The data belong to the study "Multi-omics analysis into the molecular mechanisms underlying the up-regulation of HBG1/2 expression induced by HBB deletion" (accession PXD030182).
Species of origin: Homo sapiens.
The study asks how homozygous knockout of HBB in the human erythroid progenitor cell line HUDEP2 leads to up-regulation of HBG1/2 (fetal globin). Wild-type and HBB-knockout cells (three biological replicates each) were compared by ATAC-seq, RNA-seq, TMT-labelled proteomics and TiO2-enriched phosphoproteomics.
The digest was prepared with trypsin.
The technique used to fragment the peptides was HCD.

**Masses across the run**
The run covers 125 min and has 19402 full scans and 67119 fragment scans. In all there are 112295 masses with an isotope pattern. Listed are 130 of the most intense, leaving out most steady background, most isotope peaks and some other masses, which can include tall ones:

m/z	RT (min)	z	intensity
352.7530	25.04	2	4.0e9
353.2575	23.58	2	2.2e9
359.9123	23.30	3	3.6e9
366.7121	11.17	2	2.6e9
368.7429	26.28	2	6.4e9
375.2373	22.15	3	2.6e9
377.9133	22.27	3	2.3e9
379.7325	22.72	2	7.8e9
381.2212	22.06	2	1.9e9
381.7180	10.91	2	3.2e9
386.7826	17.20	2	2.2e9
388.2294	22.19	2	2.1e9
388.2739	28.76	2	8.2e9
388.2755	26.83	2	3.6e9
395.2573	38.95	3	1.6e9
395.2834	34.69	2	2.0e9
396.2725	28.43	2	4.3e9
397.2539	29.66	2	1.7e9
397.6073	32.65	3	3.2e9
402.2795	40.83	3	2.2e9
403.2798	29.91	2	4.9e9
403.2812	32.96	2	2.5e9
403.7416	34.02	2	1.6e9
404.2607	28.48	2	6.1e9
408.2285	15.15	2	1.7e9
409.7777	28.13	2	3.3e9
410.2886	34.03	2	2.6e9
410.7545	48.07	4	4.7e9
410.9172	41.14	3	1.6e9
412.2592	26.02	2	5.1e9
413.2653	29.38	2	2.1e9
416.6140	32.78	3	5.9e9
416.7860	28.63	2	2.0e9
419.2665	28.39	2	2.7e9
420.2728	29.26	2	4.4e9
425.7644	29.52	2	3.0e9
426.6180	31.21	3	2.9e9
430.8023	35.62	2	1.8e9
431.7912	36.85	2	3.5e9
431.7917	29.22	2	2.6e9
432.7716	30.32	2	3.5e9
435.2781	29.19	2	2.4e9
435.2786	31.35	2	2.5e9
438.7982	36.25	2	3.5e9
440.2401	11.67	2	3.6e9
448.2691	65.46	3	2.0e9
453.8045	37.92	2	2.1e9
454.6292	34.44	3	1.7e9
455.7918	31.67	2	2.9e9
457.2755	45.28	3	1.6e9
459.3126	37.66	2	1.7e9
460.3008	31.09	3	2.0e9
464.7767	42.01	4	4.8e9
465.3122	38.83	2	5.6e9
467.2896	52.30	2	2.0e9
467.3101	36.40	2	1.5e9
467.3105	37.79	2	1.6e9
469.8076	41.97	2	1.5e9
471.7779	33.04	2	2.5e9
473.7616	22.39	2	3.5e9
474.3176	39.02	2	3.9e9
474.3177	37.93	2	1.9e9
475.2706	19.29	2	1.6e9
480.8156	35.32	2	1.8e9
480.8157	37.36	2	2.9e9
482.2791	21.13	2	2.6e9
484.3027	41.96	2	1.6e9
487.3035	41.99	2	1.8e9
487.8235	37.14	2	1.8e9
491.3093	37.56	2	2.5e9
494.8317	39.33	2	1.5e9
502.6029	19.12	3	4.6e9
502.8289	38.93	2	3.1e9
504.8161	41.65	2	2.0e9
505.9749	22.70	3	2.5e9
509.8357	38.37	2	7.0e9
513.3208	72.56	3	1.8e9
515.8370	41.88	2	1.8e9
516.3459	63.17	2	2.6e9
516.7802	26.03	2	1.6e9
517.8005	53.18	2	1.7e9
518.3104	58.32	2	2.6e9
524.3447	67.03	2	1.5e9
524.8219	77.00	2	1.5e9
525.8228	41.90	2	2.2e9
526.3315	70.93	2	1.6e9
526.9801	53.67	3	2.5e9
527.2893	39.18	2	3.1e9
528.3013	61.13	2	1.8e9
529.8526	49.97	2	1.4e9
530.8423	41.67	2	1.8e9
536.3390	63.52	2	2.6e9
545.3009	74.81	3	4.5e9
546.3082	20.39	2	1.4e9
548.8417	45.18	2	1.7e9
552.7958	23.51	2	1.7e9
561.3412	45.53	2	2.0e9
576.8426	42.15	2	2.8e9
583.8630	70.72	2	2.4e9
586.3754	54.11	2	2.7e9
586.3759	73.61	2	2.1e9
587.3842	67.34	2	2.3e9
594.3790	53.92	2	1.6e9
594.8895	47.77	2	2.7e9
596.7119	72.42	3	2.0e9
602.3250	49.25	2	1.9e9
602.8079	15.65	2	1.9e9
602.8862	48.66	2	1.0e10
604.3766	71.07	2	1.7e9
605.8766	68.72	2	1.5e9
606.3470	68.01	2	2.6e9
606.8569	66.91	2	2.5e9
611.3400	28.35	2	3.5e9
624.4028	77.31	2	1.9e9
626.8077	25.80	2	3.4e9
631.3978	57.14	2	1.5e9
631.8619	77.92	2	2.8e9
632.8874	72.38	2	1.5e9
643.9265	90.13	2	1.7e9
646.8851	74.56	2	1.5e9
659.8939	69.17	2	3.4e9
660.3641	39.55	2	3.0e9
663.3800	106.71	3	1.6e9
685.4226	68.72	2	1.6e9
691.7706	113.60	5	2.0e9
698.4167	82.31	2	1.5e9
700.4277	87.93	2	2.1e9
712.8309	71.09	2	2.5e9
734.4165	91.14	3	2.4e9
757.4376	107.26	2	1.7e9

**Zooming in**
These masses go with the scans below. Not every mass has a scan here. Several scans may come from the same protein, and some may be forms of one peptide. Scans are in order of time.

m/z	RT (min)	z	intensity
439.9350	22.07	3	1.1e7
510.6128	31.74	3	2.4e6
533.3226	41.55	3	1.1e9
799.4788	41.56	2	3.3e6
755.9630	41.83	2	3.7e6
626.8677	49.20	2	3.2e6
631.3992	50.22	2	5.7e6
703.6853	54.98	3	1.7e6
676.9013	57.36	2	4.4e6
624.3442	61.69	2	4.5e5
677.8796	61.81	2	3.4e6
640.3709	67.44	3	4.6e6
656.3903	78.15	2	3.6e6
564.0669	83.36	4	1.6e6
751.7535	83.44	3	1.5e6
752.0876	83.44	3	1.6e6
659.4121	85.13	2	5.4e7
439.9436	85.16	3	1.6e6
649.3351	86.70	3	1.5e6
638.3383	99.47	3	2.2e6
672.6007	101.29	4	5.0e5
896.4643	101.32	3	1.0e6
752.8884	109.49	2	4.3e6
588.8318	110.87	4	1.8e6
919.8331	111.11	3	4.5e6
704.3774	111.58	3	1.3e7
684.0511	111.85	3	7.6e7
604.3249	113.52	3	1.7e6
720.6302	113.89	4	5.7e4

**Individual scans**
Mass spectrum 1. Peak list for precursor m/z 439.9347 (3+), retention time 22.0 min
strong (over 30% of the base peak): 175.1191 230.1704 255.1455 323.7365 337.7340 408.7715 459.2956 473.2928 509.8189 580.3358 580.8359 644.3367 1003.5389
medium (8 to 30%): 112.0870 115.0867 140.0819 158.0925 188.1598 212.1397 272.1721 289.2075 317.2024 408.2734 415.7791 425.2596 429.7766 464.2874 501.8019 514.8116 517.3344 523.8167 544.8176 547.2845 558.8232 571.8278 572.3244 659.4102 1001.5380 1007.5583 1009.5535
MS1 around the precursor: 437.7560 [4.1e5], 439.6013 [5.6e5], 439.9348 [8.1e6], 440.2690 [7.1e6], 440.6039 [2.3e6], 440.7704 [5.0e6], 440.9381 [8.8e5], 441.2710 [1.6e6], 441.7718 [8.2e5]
Assignment: [+229.1629]-SK[+229.1629]PSSTPR [99%]
From: Nucleophosmin (NPM1, P06748)
Annotation: 112.0870 [immonium R-NH3], 158.0925 [y1-NH3], 175.1191 [y1], 230.1704 [cleaved tag], 255.1455 [y2-NH3], 272.1721 [y2], 289.2075 [a1], 317.2024 [b1], 337.7340 [b2++], 429.7766 [b4++], 464.2874 [b5-H2O++], 473.2928 [b5++], 514.8116 [b6-H2O++], 523.8167 [b6++], 547.2845 [y5], 644.3367 [y6]

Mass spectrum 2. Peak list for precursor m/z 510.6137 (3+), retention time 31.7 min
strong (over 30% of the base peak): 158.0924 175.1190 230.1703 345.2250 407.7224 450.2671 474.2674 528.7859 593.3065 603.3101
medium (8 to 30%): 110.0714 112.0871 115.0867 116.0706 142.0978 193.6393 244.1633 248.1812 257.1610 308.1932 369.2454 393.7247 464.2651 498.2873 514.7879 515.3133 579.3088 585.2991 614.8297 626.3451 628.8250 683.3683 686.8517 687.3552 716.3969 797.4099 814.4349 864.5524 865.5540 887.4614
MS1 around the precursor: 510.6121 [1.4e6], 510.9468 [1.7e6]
Assignment: [+229.1629]-REQGNIEEAVR [99%]
From: UDP-N-acetylglucosamine--peptide N-acetylglucosaminyltransferase 110 kDa subunit (OGT, O15294)
Annotation: 112.0871 [immonium R-NH3], 158.0924 [y1-NH3], 175.1190 [y1], 193.6393 [b1++], 230.1703 [cleaved tag], 257.1610 [y2-NH3], 345.2250 [y3], 407.7224 [b5++], 464.2651 [b6++], 474.2674 [y4], 498.2873 [b2-NH3], 515.3133 [b2], 528.7859 [b7++], 585.2991 [y5-H2O], 593.3065 [b8++], 603.3101 [y5], 626.3451 [b3-NH3], 628.8250 [b9++], 683.3683 [b4-NH3], 716.3969 [y6], 797.4099 [b5-NH3], 814.4349 [b5], 887.4614 [y8]

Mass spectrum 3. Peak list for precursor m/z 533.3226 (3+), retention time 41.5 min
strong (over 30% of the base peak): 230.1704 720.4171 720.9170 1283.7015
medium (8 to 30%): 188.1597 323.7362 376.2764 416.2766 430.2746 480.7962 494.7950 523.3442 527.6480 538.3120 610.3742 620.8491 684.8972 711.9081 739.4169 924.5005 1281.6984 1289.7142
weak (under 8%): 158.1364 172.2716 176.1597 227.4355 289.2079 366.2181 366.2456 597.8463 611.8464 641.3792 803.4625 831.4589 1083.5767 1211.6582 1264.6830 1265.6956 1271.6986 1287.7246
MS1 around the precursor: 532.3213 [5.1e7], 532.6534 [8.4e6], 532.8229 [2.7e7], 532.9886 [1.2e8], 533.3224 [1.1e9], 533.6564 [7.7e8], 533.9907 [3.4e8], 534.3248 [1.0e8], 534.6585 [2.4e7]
Assignment: [+229.1629]-SK[+229.1629]GQESFK[+229.1629] [99%]
From: Nucleophosmin (NPM1, P06748)
Annotation: 230.1704 [cleaved tag], 289.2079 [a1], 366.2456 [b3++], 376.2764 [y1], 430.2746 [b4++], 494.7950 [b5++], 523.3442 [y2], 527.6480 [precursor-NH3+++], 538.3120 [b6++], 610.3742 [y3], 611.8464 [b7++], 641.3792 [y7++], 739.4169 [y4], 924.5005 [y6]

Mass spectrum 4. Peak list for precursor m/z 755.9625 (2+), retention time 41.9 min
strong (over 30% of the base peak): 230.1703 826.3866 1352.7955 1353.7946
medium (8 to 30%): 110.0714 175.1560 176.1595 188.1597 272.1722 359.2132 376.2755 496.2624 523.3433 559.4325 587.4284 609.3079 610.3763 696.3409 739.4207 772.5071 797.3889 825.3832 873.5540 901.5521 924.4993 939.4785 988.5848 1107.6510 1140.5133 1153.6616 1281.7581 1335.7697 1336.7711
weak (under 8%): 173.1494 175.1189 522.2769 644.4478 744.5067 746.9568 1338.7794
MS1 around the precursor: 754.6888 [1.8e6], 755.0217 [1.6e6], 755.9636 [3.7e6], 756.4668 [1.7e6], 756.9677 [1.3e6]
Compared with scan 3, this peptide measures about 87.04 Da lighter. Recurring here: that scan's y1, y2, y3, y4 and y6.
Assignment: [+229.1629]-K[+229.1629]GQESFK[+229.1629] [99%]
From: Nucleophosmin (NPM1, P06748)
Annotation: 230.1703 [cleaved tag], 376.2755 [y1], 523.3433 [y2], 559.4325 [a1], 587.4284 [b1], 610.3763 [y3], 644.4478 [b2], 739.4207 [y4], 744.5067 [a3], 746.9568 [precursor-H2O++], 772.5071 [b3], 873.5540 [a4], 901.5521 [b4], 924.4993 [y6], 988.5848 [b5]

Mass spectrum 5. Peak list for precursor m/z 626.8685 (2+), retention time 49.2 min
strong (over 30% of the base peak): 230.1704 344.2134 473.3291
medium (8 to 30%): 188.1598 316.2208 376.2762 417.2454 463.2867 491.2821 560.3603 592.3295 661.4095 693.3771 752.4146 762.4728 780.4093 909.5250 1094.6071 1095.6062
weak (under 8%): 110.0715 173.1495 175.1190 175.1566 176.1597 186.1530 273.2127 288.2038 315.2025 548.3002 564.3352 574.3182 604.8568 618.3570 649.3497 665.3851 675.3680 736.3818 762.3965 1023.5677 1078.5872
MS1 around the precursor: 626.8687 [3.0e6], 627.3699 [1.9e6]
Assignment: [+229.1629]-NFTTSPK[+229.1629] [99%]
From: Ubiquitin carboxyl-terminal hydrolase 4 (USP4, Q13107)
Annotation: 230.1704 [cleaved tag], 316.2208 [a1], 344.2134 [b1], 376.2762 [y1], 463.2867 [a2], 473.3291 [y2], 491.2821 [b2], 560.3603 [y3], 564.3352 [a3], 574.3182 [b3-H2O], 592.3295 [b3], 618.3570 [precursor-NH3++], 661.4095 [y4], 665.3851 [a4], 675.3680 [b4-H2O], 693.3771 [b4], 752.4146 [a5], 762.3965 [b5-H2O], 780.4093 [b5], 909.5250 [y6]

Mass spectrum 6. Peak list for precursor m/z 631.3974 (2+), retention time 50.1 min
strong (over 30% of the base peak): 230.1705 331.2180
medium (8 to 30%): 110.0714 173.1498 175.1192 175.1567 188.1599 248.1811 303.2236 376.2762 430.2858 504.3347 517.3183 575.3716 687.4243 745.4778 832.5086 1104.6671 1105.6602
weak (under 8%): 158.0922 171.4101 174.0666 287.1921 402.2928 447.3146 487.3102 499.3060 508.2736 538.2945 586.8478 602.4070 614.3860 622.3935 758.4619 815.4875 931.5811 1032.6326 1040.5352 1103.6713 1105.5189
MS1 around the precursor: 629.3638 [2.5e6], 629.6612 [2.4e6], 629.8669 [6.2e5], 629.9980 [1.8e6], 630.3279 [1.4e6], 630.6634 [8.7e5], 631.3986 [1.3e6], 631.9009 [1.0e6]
Assignment: [+229.1629]-TVSLGAGAK[+229.1629] [99%]
From: Nucleophosmin (NPM1, P06748)
Annotation: 230.1705 [cleaved tag], 303.2236 [a1], 331.2180 [b1], 376.2762 [y1], 402.2928 [a2], 430.2858 [b2], 447.3146 [y2], 487.3102 [y3-NH3], 499.3060 [b3-H2O], 504.3347 [y3], 517.3183 [b3], 575.3716 [y4], 622.3935 [precursor-H2O++], 687.4243 [b5], 745.4778 [y6], 758.4619 [b6], 815.4875 [b7], 832.5086 [y7], 931.5811 [y8]

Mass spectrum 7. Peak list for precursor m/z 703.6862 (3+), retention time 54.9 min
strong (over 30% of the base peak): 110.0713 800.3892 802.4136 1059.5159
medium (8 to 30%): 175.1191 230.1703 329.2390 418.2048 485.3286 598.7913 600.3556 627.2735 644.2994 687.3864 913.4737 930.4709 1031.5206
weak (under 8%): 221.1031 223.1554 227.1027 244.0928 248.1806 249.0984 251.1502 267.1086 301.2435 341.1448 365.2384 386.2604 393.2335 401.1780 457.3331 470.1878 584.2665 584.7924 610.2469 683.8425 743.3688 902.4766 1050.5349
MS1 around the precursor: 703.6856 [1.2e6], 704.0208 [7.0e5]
Assignment: [+229.1629]-VGVDSDQEHLGVPENER [99%]
From: Sodium/hydrogen exchanger 6 (SLC9A6, Q92581)
Annotation: 110.0713 [immonium H], 175.1191 [y1], 223.1554 [int. HL-CO], 227.1027 [int. PE], 230.1703 [cleaved tag], 244.0928 [int. DQ], 249.0984 [int. EH-H2O], 251.1502 [int. HL], 267.1086 [int. EH], 301.2435 [a1], 329.2390 [b1], 341.1448 [int. PEN], 386.2604 [b2], 401.1780 [y3-NH3], 418.2048 [y3], 457.3331 [a3], 470.1878 [int. PENE], 485.3286 [b3], 598.7913 [b9++], 600.3556 [b4], 627.2735 [y5-NH3], 644.2994 [y5], 683.8425 [b11++], 687.3864 [b5], 743.3688 [y6], 800.3892 [y7], 802.4136 [b6], 902.4766 [a7], 913.4737 [y8], 930.4709 [b7], 1031.5206 [a8], 1050.5349 [y9], 1059.5159 [b8]

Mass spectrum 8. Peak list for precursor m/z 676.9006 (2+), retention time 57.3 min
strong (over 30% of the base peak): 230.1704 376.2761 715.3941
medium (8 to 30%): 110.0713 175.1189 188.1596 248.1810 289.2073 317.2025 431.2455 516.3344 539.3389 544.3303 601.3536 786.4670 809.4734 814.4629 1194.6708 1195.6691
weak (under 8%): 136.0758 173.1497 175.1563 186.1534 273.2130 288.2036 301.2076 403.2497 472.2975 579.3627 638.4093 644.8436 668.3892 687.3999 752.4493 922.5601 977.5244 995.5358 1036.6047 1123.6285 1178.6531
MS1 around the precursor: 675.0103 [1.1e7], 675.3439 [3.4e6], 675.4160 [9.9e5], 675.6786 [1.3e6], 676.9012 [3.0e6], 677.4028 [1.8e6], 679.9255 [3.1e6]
Assignment: [+229.1629]-SNLGNVYK[+229.1629] [99%]
From: UDP-N-acetylglucosamine--peptide N-acetylglucosaminyltransferase 110 kDa subunit (OGT, O15294)
Annotation: 136.0758 [immonium Y], 230.1704 [cleaved tag], 289.2073 [a1], 317.2025 [b1], 376.2761 [y1], 403.2497 [a2], 431.2455 [b2], 516.3344 [a3], 539.3389 [y2], 544.3303 [b3], 601.3536 [b4], 638.4093 [y3], 668.3892 [precursor-NH3++], 687.3999 [a5], 715.3941 [b5], 752.4493 [y4], 786.4670 [a6], 809.4734 [y5], 814.4629 [b6], 922.5601 [y6], 977.5244 [b7], 1036.6047 [y7]

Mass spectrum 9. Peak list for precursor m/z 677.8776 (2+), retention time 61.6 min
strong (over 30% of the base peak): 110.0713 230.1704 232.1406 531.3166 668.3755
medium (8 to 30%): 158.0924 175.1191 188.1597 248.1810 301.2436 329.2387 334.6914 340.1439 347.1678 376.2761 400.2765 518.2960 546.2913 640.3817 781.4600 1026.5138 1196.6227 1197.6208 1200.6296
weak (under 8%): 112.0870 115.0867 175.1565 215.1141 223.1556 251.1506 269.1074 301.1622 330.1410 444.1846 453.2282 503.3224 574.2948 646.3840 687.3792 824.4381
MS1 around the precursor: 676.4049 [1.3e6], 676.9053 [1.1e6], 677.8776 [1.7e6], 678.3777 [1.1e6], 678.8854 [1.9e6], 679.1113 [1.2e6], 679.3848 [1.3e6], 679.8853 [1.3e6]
Assignment: [+229.1629]-VAMHILNN[+0.9840]GR [99%]
From: Very long-chain specific acyl-CoA dehydrogenase, mitochondrial (ACADVL, P49748)
Annotation: 110.0713 [immonium H], 112.0870 [immonium R-NH3], 158.0924 [y1-NH3], 175.1191 [y1], 215.1141 [y2-NH3], 223.1556 [int. HI-CO], 230.1704 [cleaved tag], 232.1406 [y2], 251.1506 [int. HI], 269.1074 [int. MH], 301.2436 [a1], 329.2387 [b1], 330.1410 [y3-NH3], 340.1439 [int. AMH], 347.1678 [y3], 400.2765 [b2], 444.1846 [y4-NH3], 453.2282 [int. AMHI], 503.3224 [a3], 531.3166 [b3], 574.2948 [y5], 640.3817 [a4], 668.3755 [b4], 687.3792 [y6], 781.4600 [b5], 824.4381 [y7], 1026.5138 [y9]

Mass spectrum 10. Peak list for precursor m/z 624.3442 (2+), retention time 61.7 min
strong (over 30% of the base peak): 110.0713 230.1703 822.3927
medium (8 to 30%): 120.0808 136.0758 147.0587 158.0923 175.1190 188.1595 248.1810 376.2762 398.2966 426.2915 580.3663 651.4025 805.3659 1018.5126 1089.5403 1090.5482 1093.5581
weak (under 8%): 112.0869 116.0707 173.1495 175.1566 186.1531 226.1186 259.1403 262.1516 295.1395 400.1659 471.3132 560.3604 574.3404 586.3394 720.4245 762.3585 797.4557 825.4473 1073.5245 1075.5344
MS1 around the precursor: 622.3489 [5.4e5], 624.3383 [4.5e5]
Assignment: [+229.1629]-PVPGAC[+71.0371]FTR [80%]
From: Protein adenylyltransferase SelO, mitochondrial (SELENOO, Q9BVL4), if the peptide is right
Annotation: 112.0869 [immonium R-NH3], 120.0808 [immonium F], 158.0923 [y1-NH3], 175.1190 [y1], 226.1186 [int. PGA], 230.1703 [cleaved tag], 259.1403 [y2-NH3], 398.2966 [a2], 400.1659 [int. PGAC[+71.0371]], 426.2915 [b2], 580.3663 [b4], 651.4025 [b5], 797.4557 [a6], 805.3659 [y7-NH3], 822.3927 [y7], 825.4473 [b6]

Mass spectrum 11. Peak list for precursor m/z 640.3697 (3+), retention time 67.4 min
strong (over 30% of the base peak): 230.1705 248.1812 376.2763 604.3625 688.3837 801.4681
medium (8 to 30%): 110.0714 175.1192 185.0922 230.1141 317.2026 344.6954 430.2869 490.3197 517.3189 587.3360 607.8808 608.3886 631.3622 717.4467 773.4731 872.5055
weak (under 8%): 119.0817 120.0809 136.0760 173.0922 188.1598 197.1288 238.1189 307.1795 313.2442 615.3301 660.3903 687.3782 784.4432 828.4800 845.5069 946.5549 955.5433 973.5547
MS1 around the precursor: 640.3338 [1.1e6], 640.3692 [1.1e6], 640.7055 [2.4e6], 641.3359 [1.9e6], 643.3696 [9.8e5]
Assignment: [+229.1629]-SISNGLATTQINNK[+229.1629] [99%]
From: UDP-N-acetylglucosamine--peptide N-acetylglucosaminyltransferase 110 kDa subunit (OGT, O15294)
Annotation: 173.0922 [int. AT], 230.1141 [int. TQ], 230.1705 [cleaved tag], 317.2026 [b1], 376.2763 [y1], 430.2869 [b2], 490.3197 [y2], 517.3189 [b3], 587.3360 [y3-NH3], 604.3625 [y3], 631.3622 [b4], 660.3903 [a5], 688.3837 [b5], 717.4467 [y4], 773.4731 [a6], 784.4432 [b6-NH3], 801.4681 [b6], 828.4800 [y5-NH3], 845.5069 [y5], 872.5055 [b7], 946.5549 [y6], 955.5433 [b8-H2O], 973.5547 [b8]

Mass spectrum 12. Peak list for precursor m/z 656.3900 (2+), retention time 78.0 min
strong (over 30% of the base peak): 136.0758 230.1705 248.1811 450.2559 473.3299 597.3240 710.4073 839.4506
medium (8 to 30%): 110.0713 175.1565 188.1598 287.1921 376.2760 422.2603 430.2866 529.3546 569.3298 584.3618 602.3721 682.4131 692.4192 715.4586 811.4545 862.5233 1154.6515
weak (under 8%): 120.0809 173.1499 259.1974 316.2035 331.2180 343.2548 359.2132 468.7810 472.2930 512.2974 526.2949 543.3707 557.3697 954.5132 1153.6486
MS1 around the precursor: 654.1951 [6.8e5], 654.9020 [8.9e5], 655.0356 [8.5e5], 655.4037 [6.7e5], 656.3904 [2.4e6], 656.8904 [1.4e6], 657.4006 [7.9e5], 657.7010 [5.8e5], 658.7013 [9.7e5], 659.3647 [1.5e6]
Assignment: [+229.1629]-GYFLEPK[+229.1629] [99%]
From: Glycerophosphocholine phosphodiesterase GPCPD1 (GPCPD1, Q9NPB8)
Annotation: 120.0809 [immonium F], 136.0758 [immonium Y], 230.1705 [cleaved tag], 259.1974 [a1], 287.1921 [b1], 376.2760 [y1], 422.2603 [a2], 450.2559 [b2], 473.3299 [y2], 569.3298 [a3], 584.3618 [y3-H2O], 597.3240 [b3], 602.3721 [y3], 682.4131 [a4], 710.4073 [b4], 715.4586 [y4], 811.4545 [a5], 839.4506 [b5], 862.5233 [y5]

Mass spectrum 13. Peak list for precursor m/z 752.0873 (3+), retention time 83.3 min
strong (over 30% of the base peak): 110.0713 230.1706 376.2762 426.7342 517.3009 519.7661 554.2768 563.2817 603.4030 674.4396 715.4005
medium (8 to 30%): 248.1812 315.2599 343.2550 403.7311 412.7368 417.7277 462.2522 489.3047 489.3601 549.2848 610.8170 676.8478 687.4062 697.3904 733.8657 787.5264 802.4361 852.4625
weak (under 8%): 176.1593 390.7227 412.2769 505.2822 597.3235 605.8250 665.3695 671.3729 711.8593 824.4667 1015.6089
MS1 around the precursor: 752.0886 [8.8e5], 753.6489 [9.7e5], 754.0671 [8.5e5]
Assignment: [+229.1629]-LC[+71.0371]PTHADSLNNLANIK[+229.1629] picked at isotope +1 [90%]
From: UDP-N-acetylglucosamine--peptide N-acetylglucosaminyltransferase 110 kDa subunit (OGT, O15294)
Annotation: 110.0713 [immonium H], 230.1706 [cleaved tag], 315.2599 [a1], 343.2550 [b1], 376.2762 [y1], 417.7277 [b5-H2O++], 426.7342 [b5++], 462.2522 [b6++], 489.3047 [a2], 489.3601 [y2], 517.3009 [b2], 519.7661 [b7++], 554.2768 [b8-H2O++], 563.2817 [b8++], 603.4030 [y3], 610.8170 [b9-H2O++], 674.4396 [y4], 676.8478 [b10++], 687.4062 [a4], 697.3904 [b4-H2O], 715.4005 [b4], 733.8657 [b11++], 787.5264 [y5], 824.4667 [a5], 852.4625 [b5], 1015.6089 [y7]

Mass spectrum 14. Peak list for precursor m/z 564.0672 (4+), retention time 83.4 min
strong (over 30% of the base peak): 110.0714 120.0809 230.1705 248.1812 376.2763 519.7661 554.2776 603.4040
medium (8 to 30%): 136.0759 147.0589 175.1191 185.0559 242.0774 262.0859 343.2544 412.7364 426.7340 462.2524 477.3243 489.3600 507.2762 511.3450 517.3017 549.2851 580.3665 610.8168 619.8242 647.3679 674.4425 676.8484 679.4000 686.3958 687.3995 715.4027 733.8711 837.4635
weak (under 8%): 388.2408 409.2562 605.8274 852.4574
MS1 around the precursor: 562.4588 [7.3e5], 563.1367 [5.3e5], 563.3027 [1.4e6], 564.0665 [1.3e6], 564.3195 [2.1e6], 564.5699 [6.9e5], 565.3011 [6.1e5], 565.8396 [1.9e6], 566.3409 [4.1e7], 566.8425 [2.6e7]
Assignment: [+229.1629]-LC[+71.0371]PTHADSLNNLANIK[+229.1629] [90%]
From: UDP-N-acetylglucosamine--peptide N-acetylglucosaminyltransferase 110 kDa subunit (OGT, O15294)
Annotation: 110.0714 [immonium H], 230.1705 [cleaved tag], 343.2544 [b1], 376.2763 [y1], 426.7340 [b5++], 462.2524 [b6++], 489.3600 [y2], 517.3017 [b2], 519.7661 [b7++], 554.2776 [b8-H2O++], 603.4040 [y3], 610.8168 [b9-H2O++], 619.8242 [b9++], 674.4425 [y4], 676.8484 [b10++], 715.4027 [b4], 733.8711 [b11++], 852.4574 [b5]

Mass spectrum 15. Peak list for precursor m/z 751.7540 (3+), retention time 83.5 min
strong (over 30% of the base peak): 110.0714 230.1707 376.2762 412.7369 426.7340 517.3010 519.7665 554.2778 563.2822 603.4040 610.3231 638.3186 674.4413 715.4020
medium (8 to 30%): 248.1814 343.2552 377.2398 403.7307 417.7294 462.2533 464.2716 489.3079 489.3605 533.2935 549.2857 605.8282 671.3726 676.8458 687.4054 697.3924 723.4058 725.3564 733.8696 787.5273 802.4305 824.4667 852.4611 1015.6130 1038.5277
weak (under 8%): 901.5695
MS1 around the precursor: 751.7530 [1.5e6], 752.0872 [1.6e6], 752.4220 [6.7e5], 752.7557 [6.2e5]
Same neutral mass as scan 14, in a different charge state and at about the same time. Shared peaks include scan 14's b6++, b7++, b10++, b11++, y1, y2, y3 and y4.
Assignment: [+229.1629]-LC[+71.0371]PTHADSLNNLANIK[+229.1629] [90%]
From: UDP-N-acetylglucosamine--peptide N-acetylglucosaminyltransferase 110 kDa subunit (OGT, O15294)
Annotation: 110.0714 [immonium H], 230.1707 [cleaved tag], 343.2552 [b1], 376.2762 [y1], 417.7294 [b5-H2O++], 426.7340 [b5++], 462.2533 [b6++], 489.3079 [a2], 489.3605 [y2], 517.3010 [b2], 519.7665 [b7++], 554.2778 [b8-H2O++], 563.2822 [b8++], 603.4040 [y3], 674.4413 [y4], 676.8458 [b10++], 687.4054 [a4], 697.3924 [b4-H2O], 715.4020 [b4], 725.3564 [b11-NH3++], 733.8696 [b11++], 787.5273 [y5], 824.4667 [a5], 852.4611 [b5], 901.5695 [y6], 1015.6130 [y7], 1038.5277 [b7]

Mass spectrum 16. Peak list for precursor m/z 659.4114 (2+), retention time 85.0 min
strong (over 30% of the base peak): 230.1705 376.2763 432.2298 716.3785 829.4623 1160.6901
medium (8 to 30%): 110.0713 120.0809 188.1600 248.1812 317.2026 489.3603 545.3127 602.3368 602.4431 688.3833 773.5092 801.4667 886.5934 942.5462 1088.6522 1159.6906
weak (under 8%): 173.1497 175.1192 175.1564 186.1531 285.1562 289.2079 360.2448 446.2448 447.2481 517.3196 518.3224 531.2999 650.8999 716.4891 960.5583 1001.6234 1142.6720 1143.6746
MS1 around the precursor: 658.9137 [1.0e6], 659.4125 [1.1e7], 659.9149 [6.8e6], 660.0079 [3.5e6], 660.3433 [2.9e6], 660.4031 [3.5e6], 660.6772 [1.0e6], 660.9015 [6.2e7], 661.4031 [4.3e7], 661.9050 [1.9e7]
Assignment: [+229.1629]-SDLGNLLK[+229.1629] [99%]
From: UDP-N-acetylglucosamine--peptide N-acetylglucosaminyltransferase 110 kDa subunit (OGT, O15294)
Annotation: 230.1705 [cleaved tag], 285.1562 [int. LGN], 289.2079 [a1], 317.2026 [b1], 376.2763 [y1], 432.2298 [b2], 489.3603 [y2], 517.3196 [a3], 545.3127 [b3], 602.3368 [b4], 602.4431 [y3], 650.8999 [precursor-NH3++], 688.3833 [a5], 716.3785 [b5], 716.4891 [y4], 773.5092 [y5], 801.4667 [a6], 829.4623 [b6], 886.5934 [y6], 942.5462 [b7], 1001.6234 [y7]

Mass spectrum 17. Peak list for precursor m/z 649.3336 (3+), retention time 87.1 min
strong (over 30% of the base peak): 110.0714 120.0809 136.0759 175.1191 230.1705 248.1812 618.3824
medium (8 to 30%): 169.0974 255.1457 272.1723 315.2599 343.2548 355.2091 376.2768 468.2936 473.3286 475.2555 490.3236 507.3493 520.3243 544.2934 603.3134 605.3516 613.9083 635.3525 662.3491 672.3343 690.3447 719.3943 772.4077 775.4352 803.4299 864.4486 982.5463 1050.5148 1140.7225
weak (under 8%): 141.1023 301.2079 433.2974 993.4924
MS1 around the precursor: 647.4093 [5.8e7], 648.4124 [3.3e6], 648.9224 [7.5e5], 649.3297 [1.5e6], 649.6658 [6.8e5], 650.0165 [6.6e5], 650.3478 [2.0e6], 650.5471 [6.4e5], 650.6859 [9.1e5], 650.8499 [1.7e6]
Assignment: [+229.1629]-IFQMDEGLNHIM[+15.9949]PR [99%]
From: Ubiquitin carboxyl-terminal hydrolase 4 (USP4, Q13107)
Annotation: 110.0714 [immonium H], 120.0809 [immonium F], 175.1191 [y1], 230.1705 [cleaved tag], 255.1457 [y2-NH3], 272.1723 [y2], 315.2599 [a1], 343.2548 [b1], 355.2091 [y3-CH4SO], 468.2936 [y4-CH4SO], 490.3236 [b2], 605.3516 [y5-CH4SO], 618.3824 [b3], 719.3943 [y6-CH4SO], 864.4486 [b5], 993.4924 [b6], 1050.5148 [b7]

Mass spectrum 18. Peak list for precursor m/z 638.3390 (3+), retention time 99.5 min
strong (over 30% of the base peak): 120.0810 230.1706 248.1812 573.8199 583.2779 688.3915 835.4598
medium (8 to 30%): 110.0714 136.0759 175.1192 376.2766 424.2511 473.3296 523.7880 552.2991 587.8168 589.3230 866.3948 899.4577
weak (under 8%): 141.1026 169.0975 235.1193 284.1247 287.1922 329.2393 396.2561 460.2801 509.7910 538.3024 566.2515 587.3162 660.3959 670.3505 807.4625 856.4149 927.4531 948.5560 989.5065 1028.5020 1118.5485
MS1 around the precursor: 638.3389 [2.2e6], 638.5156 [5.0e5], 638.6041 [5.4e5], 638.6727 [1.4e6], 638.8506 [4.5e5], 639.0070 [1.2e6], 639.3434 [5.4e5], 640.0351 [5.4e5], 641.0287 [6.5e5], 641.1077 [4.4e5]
Assignment: [+229.1629]-VMEVFLVPADPHC[+71.0371]R [90%]
From: Ubiquitin carboxyl-terminal hydrolase 4 (USP4, Q13107)
Annotation: 110.0714 [immonium H], 120.0810 [immonium F], 141.1026 [int. PA-CO], 169.0975 [int. PA], 175.1192 [y1], 230.1706 [cleaved tag], 235.1193 [int. PH], 284.1247 [int. PAD], 329.2393 [b1], 460.2801 [b2], 566.2515 [y4-NH3], 583.2779 [y4], 589.3230 [b3], 660.3959 [a4], 688.3915 [b4], 807.4625 [a5], 835.4598 [b5], 866.3948 [y7]

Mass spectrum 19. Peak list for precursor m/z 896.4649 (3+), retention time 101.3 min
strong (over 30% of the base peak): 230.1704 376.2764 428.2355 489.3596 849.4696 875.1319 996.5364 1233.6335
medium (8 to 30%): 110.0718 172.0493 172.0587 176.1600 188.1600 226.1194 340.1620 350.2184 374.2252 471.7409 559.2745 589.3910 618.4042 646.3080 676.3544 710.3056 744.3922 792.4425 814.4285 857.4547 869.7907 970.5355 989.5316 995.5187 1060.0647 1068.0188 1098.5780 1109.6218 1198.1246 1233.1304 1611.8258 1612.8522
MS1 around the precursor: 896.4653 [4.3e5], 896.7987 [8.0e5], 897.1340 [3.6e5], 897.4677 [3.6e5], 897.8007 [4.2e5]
Assignment: [+229.1629]-M[+15.9949]DMSPLRPQNYLFGC[+71.0371]ELK[+229.1629] [85%] / [+229.1629]-MDM[+15.9949]SPLRPQNYLFGC[+71.0371]ELK[+229.1629] [5%]
Same sequence; the site is what is uncertain.
From: Nucleophosmin (NPM1, P06748)
Annotation for the first candidate: 230.1704 [cleaved tag], 340.1620 [int. PQN], 376.2764 [y1], 428.2355 [b2-CH4SO], 489.3596 [y2], 559.2745 [b3-CH4SO], 618.4042 [y3], 646.3080 [b4-CH4SO], 710.3056 [b4], 792.4425 [y4], 849.4696 [y5], 875.1319 [precursor-CH4SO+++], 996.5364 [y6], 1098.5780 [y16++], 1109.6218 [y7], 1611.8258 [y11]

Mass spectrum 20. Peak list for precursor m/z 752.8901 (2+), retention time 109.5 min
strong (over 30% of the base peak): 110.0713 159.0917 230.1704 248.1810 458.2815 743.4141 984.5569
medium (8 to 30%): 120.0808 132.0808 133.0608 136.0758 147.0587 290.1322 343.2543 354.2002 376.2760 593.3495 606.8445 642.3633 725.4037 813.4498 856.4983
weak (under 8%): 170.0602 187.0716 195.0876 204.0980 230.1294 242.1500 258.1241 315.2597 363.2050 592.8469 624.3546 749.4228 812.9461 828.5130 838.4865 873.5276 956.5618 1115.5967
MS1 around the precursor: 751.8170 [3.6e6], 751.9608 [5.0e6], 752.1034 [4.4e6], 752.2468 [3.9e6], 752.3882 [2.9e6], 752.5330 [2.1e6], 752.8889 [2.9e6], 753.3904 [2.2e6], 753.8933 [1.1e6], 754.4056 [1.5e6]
Assignment: [+229.1629]-IDPSTLQMWAN [99%]
From: UDP-N-acetylglucosamine--peptide N-acetylglucosaminyltransferase 110 kDa subunit (OGT, O15294)
Annotation: 133.0608 [y1], 159.0917 [immonium W], 187.0716 [y2-NH3], 204.0980 [y2], 230.1294 [int. WA-CO], 230.1704 [cleaved tag], 242.1500 [int. LQ], 258.1241 [int. WA], 315.2597 [a1], 343.2543 [b1], 458.2815 [b2], 624.3546 [b4-H2O], 642.3633 [b4], 725.4037 [b5-H2O], 743.4141 [b5], 838.4865 [b6-H2O], 856.4983 [b6], 956.5618 [a7], 984.5569 [b7], 1115.5967 [b8]

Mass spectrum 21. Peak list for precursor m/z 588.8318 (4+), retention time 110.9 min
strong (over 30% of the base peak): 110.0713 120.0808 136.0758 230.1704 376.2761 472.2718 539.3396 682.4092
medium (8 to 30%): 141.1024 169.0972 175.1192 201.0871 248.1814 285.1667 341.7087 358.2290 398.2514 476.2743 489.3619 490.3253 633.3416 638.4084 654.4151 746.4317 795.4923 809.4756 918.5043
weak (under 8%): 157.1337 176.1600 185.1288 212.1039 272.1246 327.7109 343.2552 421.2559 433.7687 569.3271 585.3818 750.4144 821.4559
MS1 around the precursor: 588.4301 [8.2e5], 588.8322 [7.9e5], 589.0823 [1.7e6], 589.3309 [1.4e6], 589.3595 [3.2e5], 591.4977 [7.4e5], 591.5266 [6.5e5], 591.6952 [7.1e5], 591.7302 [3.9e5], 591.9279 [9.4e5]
Compared with scan 8, the neutral mass is about 999.51 Da heavier. The peaks in common include that scan's y1, y2, y3 and y5.
Assignment: [+229.1629]-QNPLLAEAYSNLGNVYK[+229.1629] [99%]
From: UDP-N-acetylglucosamine--peptide N-acetylglucosaminyltransferase 110 kDa subunit (OGT, O15294)
Annotation: 136.0758 [immonium Y], 157.1337 [int. LA-CO], 185.1288 [int. LA], 201.0871 [int. AE], 212.1039 [int. NP], 230.1704 [cleaved tag], 272.1246 [int. AEA], 358.2290 [b1], 376.2761 [y1], 472.2718 [b2], 539.3396 [y2], 569.3271 [b3], 638.4084 [y3], 654.4151 [a4], 682.4092 [b4], 795.4923 [b5], 809.4756 [y5]
Another precursor seems to contribute: [+229.1629]-TQSSLVPALTDFVR [z=3] - 175.1192 [y1], 421.2559 [y3], 633.3416 [b4], 750.4144 [y6], 821.4559 [y7], 918.5043 [y8]

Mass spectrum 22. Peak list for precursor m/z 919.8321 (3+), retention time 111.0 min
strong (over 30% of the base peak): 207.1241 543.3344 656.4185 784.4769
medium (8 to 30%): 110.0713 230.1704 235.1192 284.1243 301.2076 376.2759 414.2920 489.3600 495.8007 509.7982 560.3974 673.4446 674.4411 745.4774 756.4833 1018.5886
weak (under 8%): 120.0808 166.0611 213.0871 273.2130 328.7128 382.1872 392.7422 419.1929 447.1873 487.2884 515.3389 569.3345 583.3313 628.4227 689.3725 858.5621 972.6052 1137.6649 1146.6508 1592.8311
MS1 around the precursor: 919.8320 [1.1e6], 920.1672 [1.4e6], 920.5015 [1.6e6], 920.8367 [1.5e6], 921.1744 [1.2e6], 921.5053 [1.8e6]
Assignment: [+229.1629]-AIELQPHFPDAYC[+71.0371]NLANALK[+229.1629] [90%]
From: UDP-N-acetylglucosamine--peptide N-acetylglucosaminyltransferase 110 kDa subunit (OGT, O15294)
Annotation: 110.0713 [immonium H], 120.0808 [immonium F], 207.1241 [int. PH-CO], 213.0871 [int. PD], 230.1704 [cleaved tag], 235.1192 [int. PH], 273.2130 [a1], 284.1243 [int. PDA], 301.2076 [b1], 376.2759 [y1], 382.1872 [int. PHF], 414.2920 [b2], 447.1873 [int. PDAY], 489.3600 [y2], 509.7982 [b7++], 515.3389 [a3], 543.3344 [b3], 560.3974 [y3], 583.3313 [b8++], 628.4227 [a4], 656.4185 [b4], 674.4411 [y4], 689.3725 [b10++], 745.4774 [y5], 756.4833 [a5], 784.4769 [b5], 858.5621 [y6], 972.6052 [y7], 1018.5886 [b7], 1146.6508 [y8], 1592.8311 [y12]

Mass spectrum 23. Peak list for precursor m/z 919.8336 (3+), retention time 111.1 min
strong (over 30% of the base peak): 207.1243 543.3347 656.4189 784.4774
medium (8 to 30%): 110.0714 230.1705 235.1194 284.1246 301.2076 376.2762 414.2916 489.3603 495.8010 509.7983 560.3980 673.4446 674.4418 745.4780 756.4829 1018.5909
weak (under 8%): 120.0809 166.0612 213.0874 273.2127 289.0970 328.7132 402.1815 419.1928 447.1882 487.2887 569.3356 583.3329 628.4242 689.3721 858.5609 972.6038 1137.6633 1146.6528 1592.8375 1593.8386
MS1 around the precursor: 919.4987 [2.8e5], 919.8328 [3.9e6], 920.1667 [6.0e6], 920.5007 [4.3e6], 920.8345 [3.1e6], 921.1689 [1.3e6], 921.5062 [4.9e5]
The same precursor as scan 22 and at about the same time. The peaks in common include scan 22's y2, y3, y4, y5, y6, y7, y8 and y12.
Assignment: [+229.1629]-AIELQPHFPDAYC[+71.0371]NLANALK[+229.1629] [90%]
From: UDP-N-acetylglucosamine--peptide N-acetylglucosaminyltransferase 110 kDa subunit (OGT, O15294)
Annotation: 110.0714 [immonium H], 120.0809 [immonium F], 207.1243 [int. PH-CO], 213.0874 [int. PD], 230.1705 [cleaved tag], 235.1194 [int. PH], 273.2127 [a1], 284.1246 [int. PDA], 289.0970 [int. C[+71.0371]N], 301.2076 [b1], 376.2762 [y1], 402.1815 [int. C[+71.0371]NL], 414.2916 [b2], 447.1882 [int. PDAY], 489.3603 [y2], 509.7983 [b7++], 543.3347 [b3], 560.3980 [y3], 583.3329 [b8++], 628.4242 [a4], 656.4189 [b4], 674.4418 [y4], 689.3721 [b10++], 745.4780 [y5], 756.4829 [a5], 784.4774 [b5], 858.5609 [y6], 972.6038 [y7], 1018.5909 [b7], 1146.6528 [y8], 1592.8375 [y12], 1593.8386 [b12-H2O]

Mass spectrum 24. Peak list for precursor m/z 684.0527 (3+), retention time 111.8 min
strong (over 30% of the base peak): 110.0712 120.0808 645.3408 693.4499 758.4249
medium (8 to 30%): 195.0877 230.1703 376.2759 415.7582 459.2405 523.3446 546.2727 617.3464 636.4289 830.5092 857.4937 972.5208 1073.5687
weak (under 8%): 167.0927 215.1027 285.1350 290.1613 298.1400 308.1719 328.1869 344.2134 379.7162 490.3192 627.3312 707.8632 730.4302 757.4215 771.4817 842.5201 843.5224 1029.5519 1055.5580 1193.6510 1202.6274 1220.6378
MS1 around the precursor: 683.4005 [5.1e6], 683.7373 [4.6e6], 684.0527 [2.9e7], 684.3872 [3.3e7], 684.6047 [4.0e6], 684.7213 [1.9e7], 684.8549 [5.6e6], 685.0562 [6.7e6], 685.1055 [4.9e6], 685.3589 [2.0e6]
Assignment: [+229.1629]-NDSVIVDTFHGLFK[+229.1629] [99%]
From: Ubiquitin carboxyl-terminal hydrolase 4 (USP4, Q13107) (or a close relative)
Annotation: 110.0712 [immonium H], 120.0808 [immonium F], 167.0927 [int. HG-CO], 195.0877 [int. HG], 215.1027 [int. VD], 230.1703 [cleaved tag], 285.1350 [int. FH], 308.1719 [int. HGL], 328.1869 [int. IVD], 344.2134 [b1], 376.2759 [y1], 415.7582 [y5++], 459.2405 [b2], 523.3446 [y2], 546.2727 [b3], 617.3464 [a4], 627.3312 [b4-H2O], 636.4289 [y3], 645.3408 [b4], 693.4499 [y4], 707.8632 [b11++], 730.4302 [a5], 758.4249 [b5], 830.5092 [y5], 857.4937 [b6], 972.5208 [b7], 1055.5580 [b8-H2O], 1073.5687 [b8], 1193.6510 [y8], 1202.6274 [b9-H2O], 1220.6378 [b9]

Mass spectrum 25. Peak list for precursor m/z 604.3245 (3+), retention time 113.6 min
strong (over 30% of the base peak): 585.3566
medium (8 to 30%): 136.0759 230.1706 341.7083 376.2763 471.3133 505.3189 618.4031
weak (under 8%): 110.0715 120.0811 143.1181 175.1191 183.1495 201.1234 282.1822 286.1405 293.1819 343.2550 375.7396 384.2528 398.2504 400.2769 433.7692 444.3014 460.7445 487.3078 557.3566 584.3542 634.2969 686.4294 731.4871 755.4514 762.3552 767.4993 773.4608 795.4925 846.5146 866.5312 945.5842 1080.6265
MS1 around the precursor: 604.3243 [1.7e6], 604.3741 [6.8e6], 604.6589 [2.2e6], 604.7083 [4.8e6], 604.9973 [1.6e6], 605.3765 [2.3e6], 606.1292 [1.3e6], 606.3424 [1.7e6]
Assignment: [+229.1629]-LTLESLYQAVC[+71.0371]DR [90%]
From: Ubiquitin carboxyl-terminal hydrolase 4 (USP4, Q13107)
Annotation: 136.0759 [immonium Y], 175.1191 [y1], 230.1706 [cleaved tag], 343.2550 [b1], 444.3014 [b2], 634.2969 [y5], 686.4294 [b4], 755.4514 [b5-H2O], 762.3552 [y6], 773.4608 [b5]

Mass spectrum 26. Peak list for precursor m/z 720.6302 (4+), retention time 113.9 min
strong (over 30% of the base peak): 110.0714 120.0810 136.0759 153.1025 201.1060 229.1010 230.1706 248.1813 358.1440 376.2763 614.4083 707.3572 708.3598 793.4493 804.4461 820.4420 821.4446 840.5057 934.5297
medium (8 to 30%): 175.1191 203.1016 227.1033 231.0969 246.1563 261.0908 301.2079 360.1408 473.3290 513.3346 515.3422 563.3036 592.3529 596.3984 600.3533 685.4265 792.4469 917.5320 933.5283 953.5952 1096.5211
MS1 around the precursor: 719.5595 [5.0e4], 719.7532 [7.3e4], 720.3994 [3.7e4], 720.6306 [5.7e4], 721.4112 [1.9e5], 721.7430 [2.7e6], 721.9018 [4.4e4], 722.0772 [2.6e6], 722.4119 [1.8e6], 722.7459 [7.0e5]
Assignment: [+229.1629]-ELGAFGLQVPSELGGVGLC[+71.0371]NTQYAR [90%]
From: Very long-chain specific acyl-CoA dehydrogenase, mitochondrial (ACADVL, P49748)
Annotation: 120.0810 [immonium F], 136.0759 [immonium Y], 175.1191 [y1], 230.1706 [cleaved tag], 246.1563 [y2], 600.3533 [b4], 804.4461 [b6], 917.5320 [b7], 1096.5211 [y9]

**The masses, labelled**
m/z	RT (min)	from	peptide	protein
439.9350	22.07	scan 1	[+229.1629]-SK[+229.1629]PSSTPR	NPM1
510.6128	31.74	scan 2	[+229.1629]-REQGNIEEAVR	OGT
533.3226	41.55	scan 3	[+229.1629]-SK[+229.1629]GQESFK[+229.1629]	NPM1
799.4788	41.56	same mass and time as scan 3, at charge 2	[+229.1629]-SK[+229.1629]GQESFK[+229.1629]	NPM1
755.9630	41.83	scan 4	[+229.1629]-K[+229.1629]GQESFK[+229.1629]	NPM1
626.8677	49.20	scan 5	[+229.1629]-NFTTSPK[+229.1629]	USP4
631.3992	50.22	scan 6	[+229.1629]-TVSLGAGAK[+229.1629]	NPM1
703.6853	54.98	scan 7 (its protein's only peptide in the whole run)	[+229.1629]-VGVDSDQEHLGVPENER	SLC9A6 (rests on one peptide)
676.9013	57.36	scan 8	[+229.1629]-SNLGNVYK[+229.1629]	OGT
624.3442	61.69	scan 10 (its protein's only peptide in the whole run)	[+229.1629]-PVPGAC[+71.0371]FTR (uncertain)	SELENOO, if the peptide is right (rests on one peptide)
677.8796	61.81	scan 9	[+229.1629]-VAMHILNN[+0.9840]GR	ACADVL
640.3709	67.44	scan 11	[+229.1629]-SISNGLATTQINNK[+229.1629]	OGT
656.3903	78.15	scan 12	[+229.1629]-GYFLEPK[+229.1629]	GPCPD1
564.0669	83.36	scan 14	[+229.1629]-LC[+71.0371]PTHADSLNNLANIK[+229.1629]	OGT
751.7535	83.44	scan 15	[+229.1629]-LC[+71.0371]PTHADSLNNLANIK[+229.1629]	OGT
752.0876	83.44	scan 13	[+229.1629]-LC[+71.0371]PTHADSLNNLANIK[+229.1629] picked at isotope +1	OGT
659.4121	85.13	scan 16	[+229.1629]-SDLGNLLK[+229.1629]	OGT
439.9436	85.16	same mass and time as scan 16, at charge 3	[+229.1629]-SDLGNLLK[+229.1629]	OGT
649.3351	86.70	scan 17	[+229.1629]-IFQMDEGLNHIM[+15.9949]PR	USP4
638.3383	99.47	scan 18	[+229.1629]-VMEVFLVPADPHC[+71.0371]R	USP4
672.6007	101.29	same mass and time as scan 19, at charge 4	[+229.1629]-M[+15.9949]DMSPLRPQNYLFGC[+71.0371]ELK[+229.1629] (site uncertain)	NPM1
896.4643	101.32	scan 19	[+229.1629]-M[+15.9949]DMSPLRPQNYLFGC[+71.0371]ELK[+229.1629] (site uncertain)	NPM1
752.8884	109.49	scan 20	[+229.1629]-IDPSTLQMWAN	OGT
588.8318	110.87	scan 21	[+229.1629]-QNPLLAEAYSNLGNVYK[+229.1629]	OGT
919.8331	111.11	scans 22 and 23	[+229.1629]-AIELQPHFPDAYC[+71.0371]NLANALK[+229.1629]	OGT
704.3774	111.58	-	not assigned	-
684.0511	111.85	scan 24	[+229.1629]-NDSVIVDTFHGLFK[+229.1629]	USP4 (or a close relative)
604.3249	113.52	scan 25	[+229.1629]-LTLESLYQAVC[+71.0371]DR	USP4
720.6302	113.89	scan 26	[+229.1629]-ELGAFGLQVPSELGGVGLC[+71.0371]NTQYAR	ACADVL

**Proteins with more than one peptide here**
- Scans 1, 3, 4, 6 and 19: 5 peptides of Nucleophosmin (NPM1, P06748). These scans cover residues 7-24, 46-54 and 214-229 of its 294 residues.
- Scans 2, 8, 11, 13, 14, 15, 16, 20, 21, 22 and 23: 8 peptides of UDP-N-acetylglucosamine--peptide N-acetylglucosaminyltransferase 110 kDa subunit (OGT, O15294). These scans cover residues 84-100, 161-168, 285-304, 322-348, 803-816 and 853-863 of its 1046 residues.
- Scans 5, 17, 18, 24 and 25: 5 peptides of Ubiquitin carboxyl-terminal hydrolase 4 (USP4, Q13107). These scans cover residues 240-246, 443-456, 488-501, 546-559 and 614-626 of its 963 residues. 1 of the peptides could also come from a close relative.
- Scans 9 and 26: 2 peptides of Very long-chain specific acyl-CoA dehydrogenase, mitochondrial (ACADVL, P49748). These scans cover residues 138-162 and 332-341 of its 655 residues.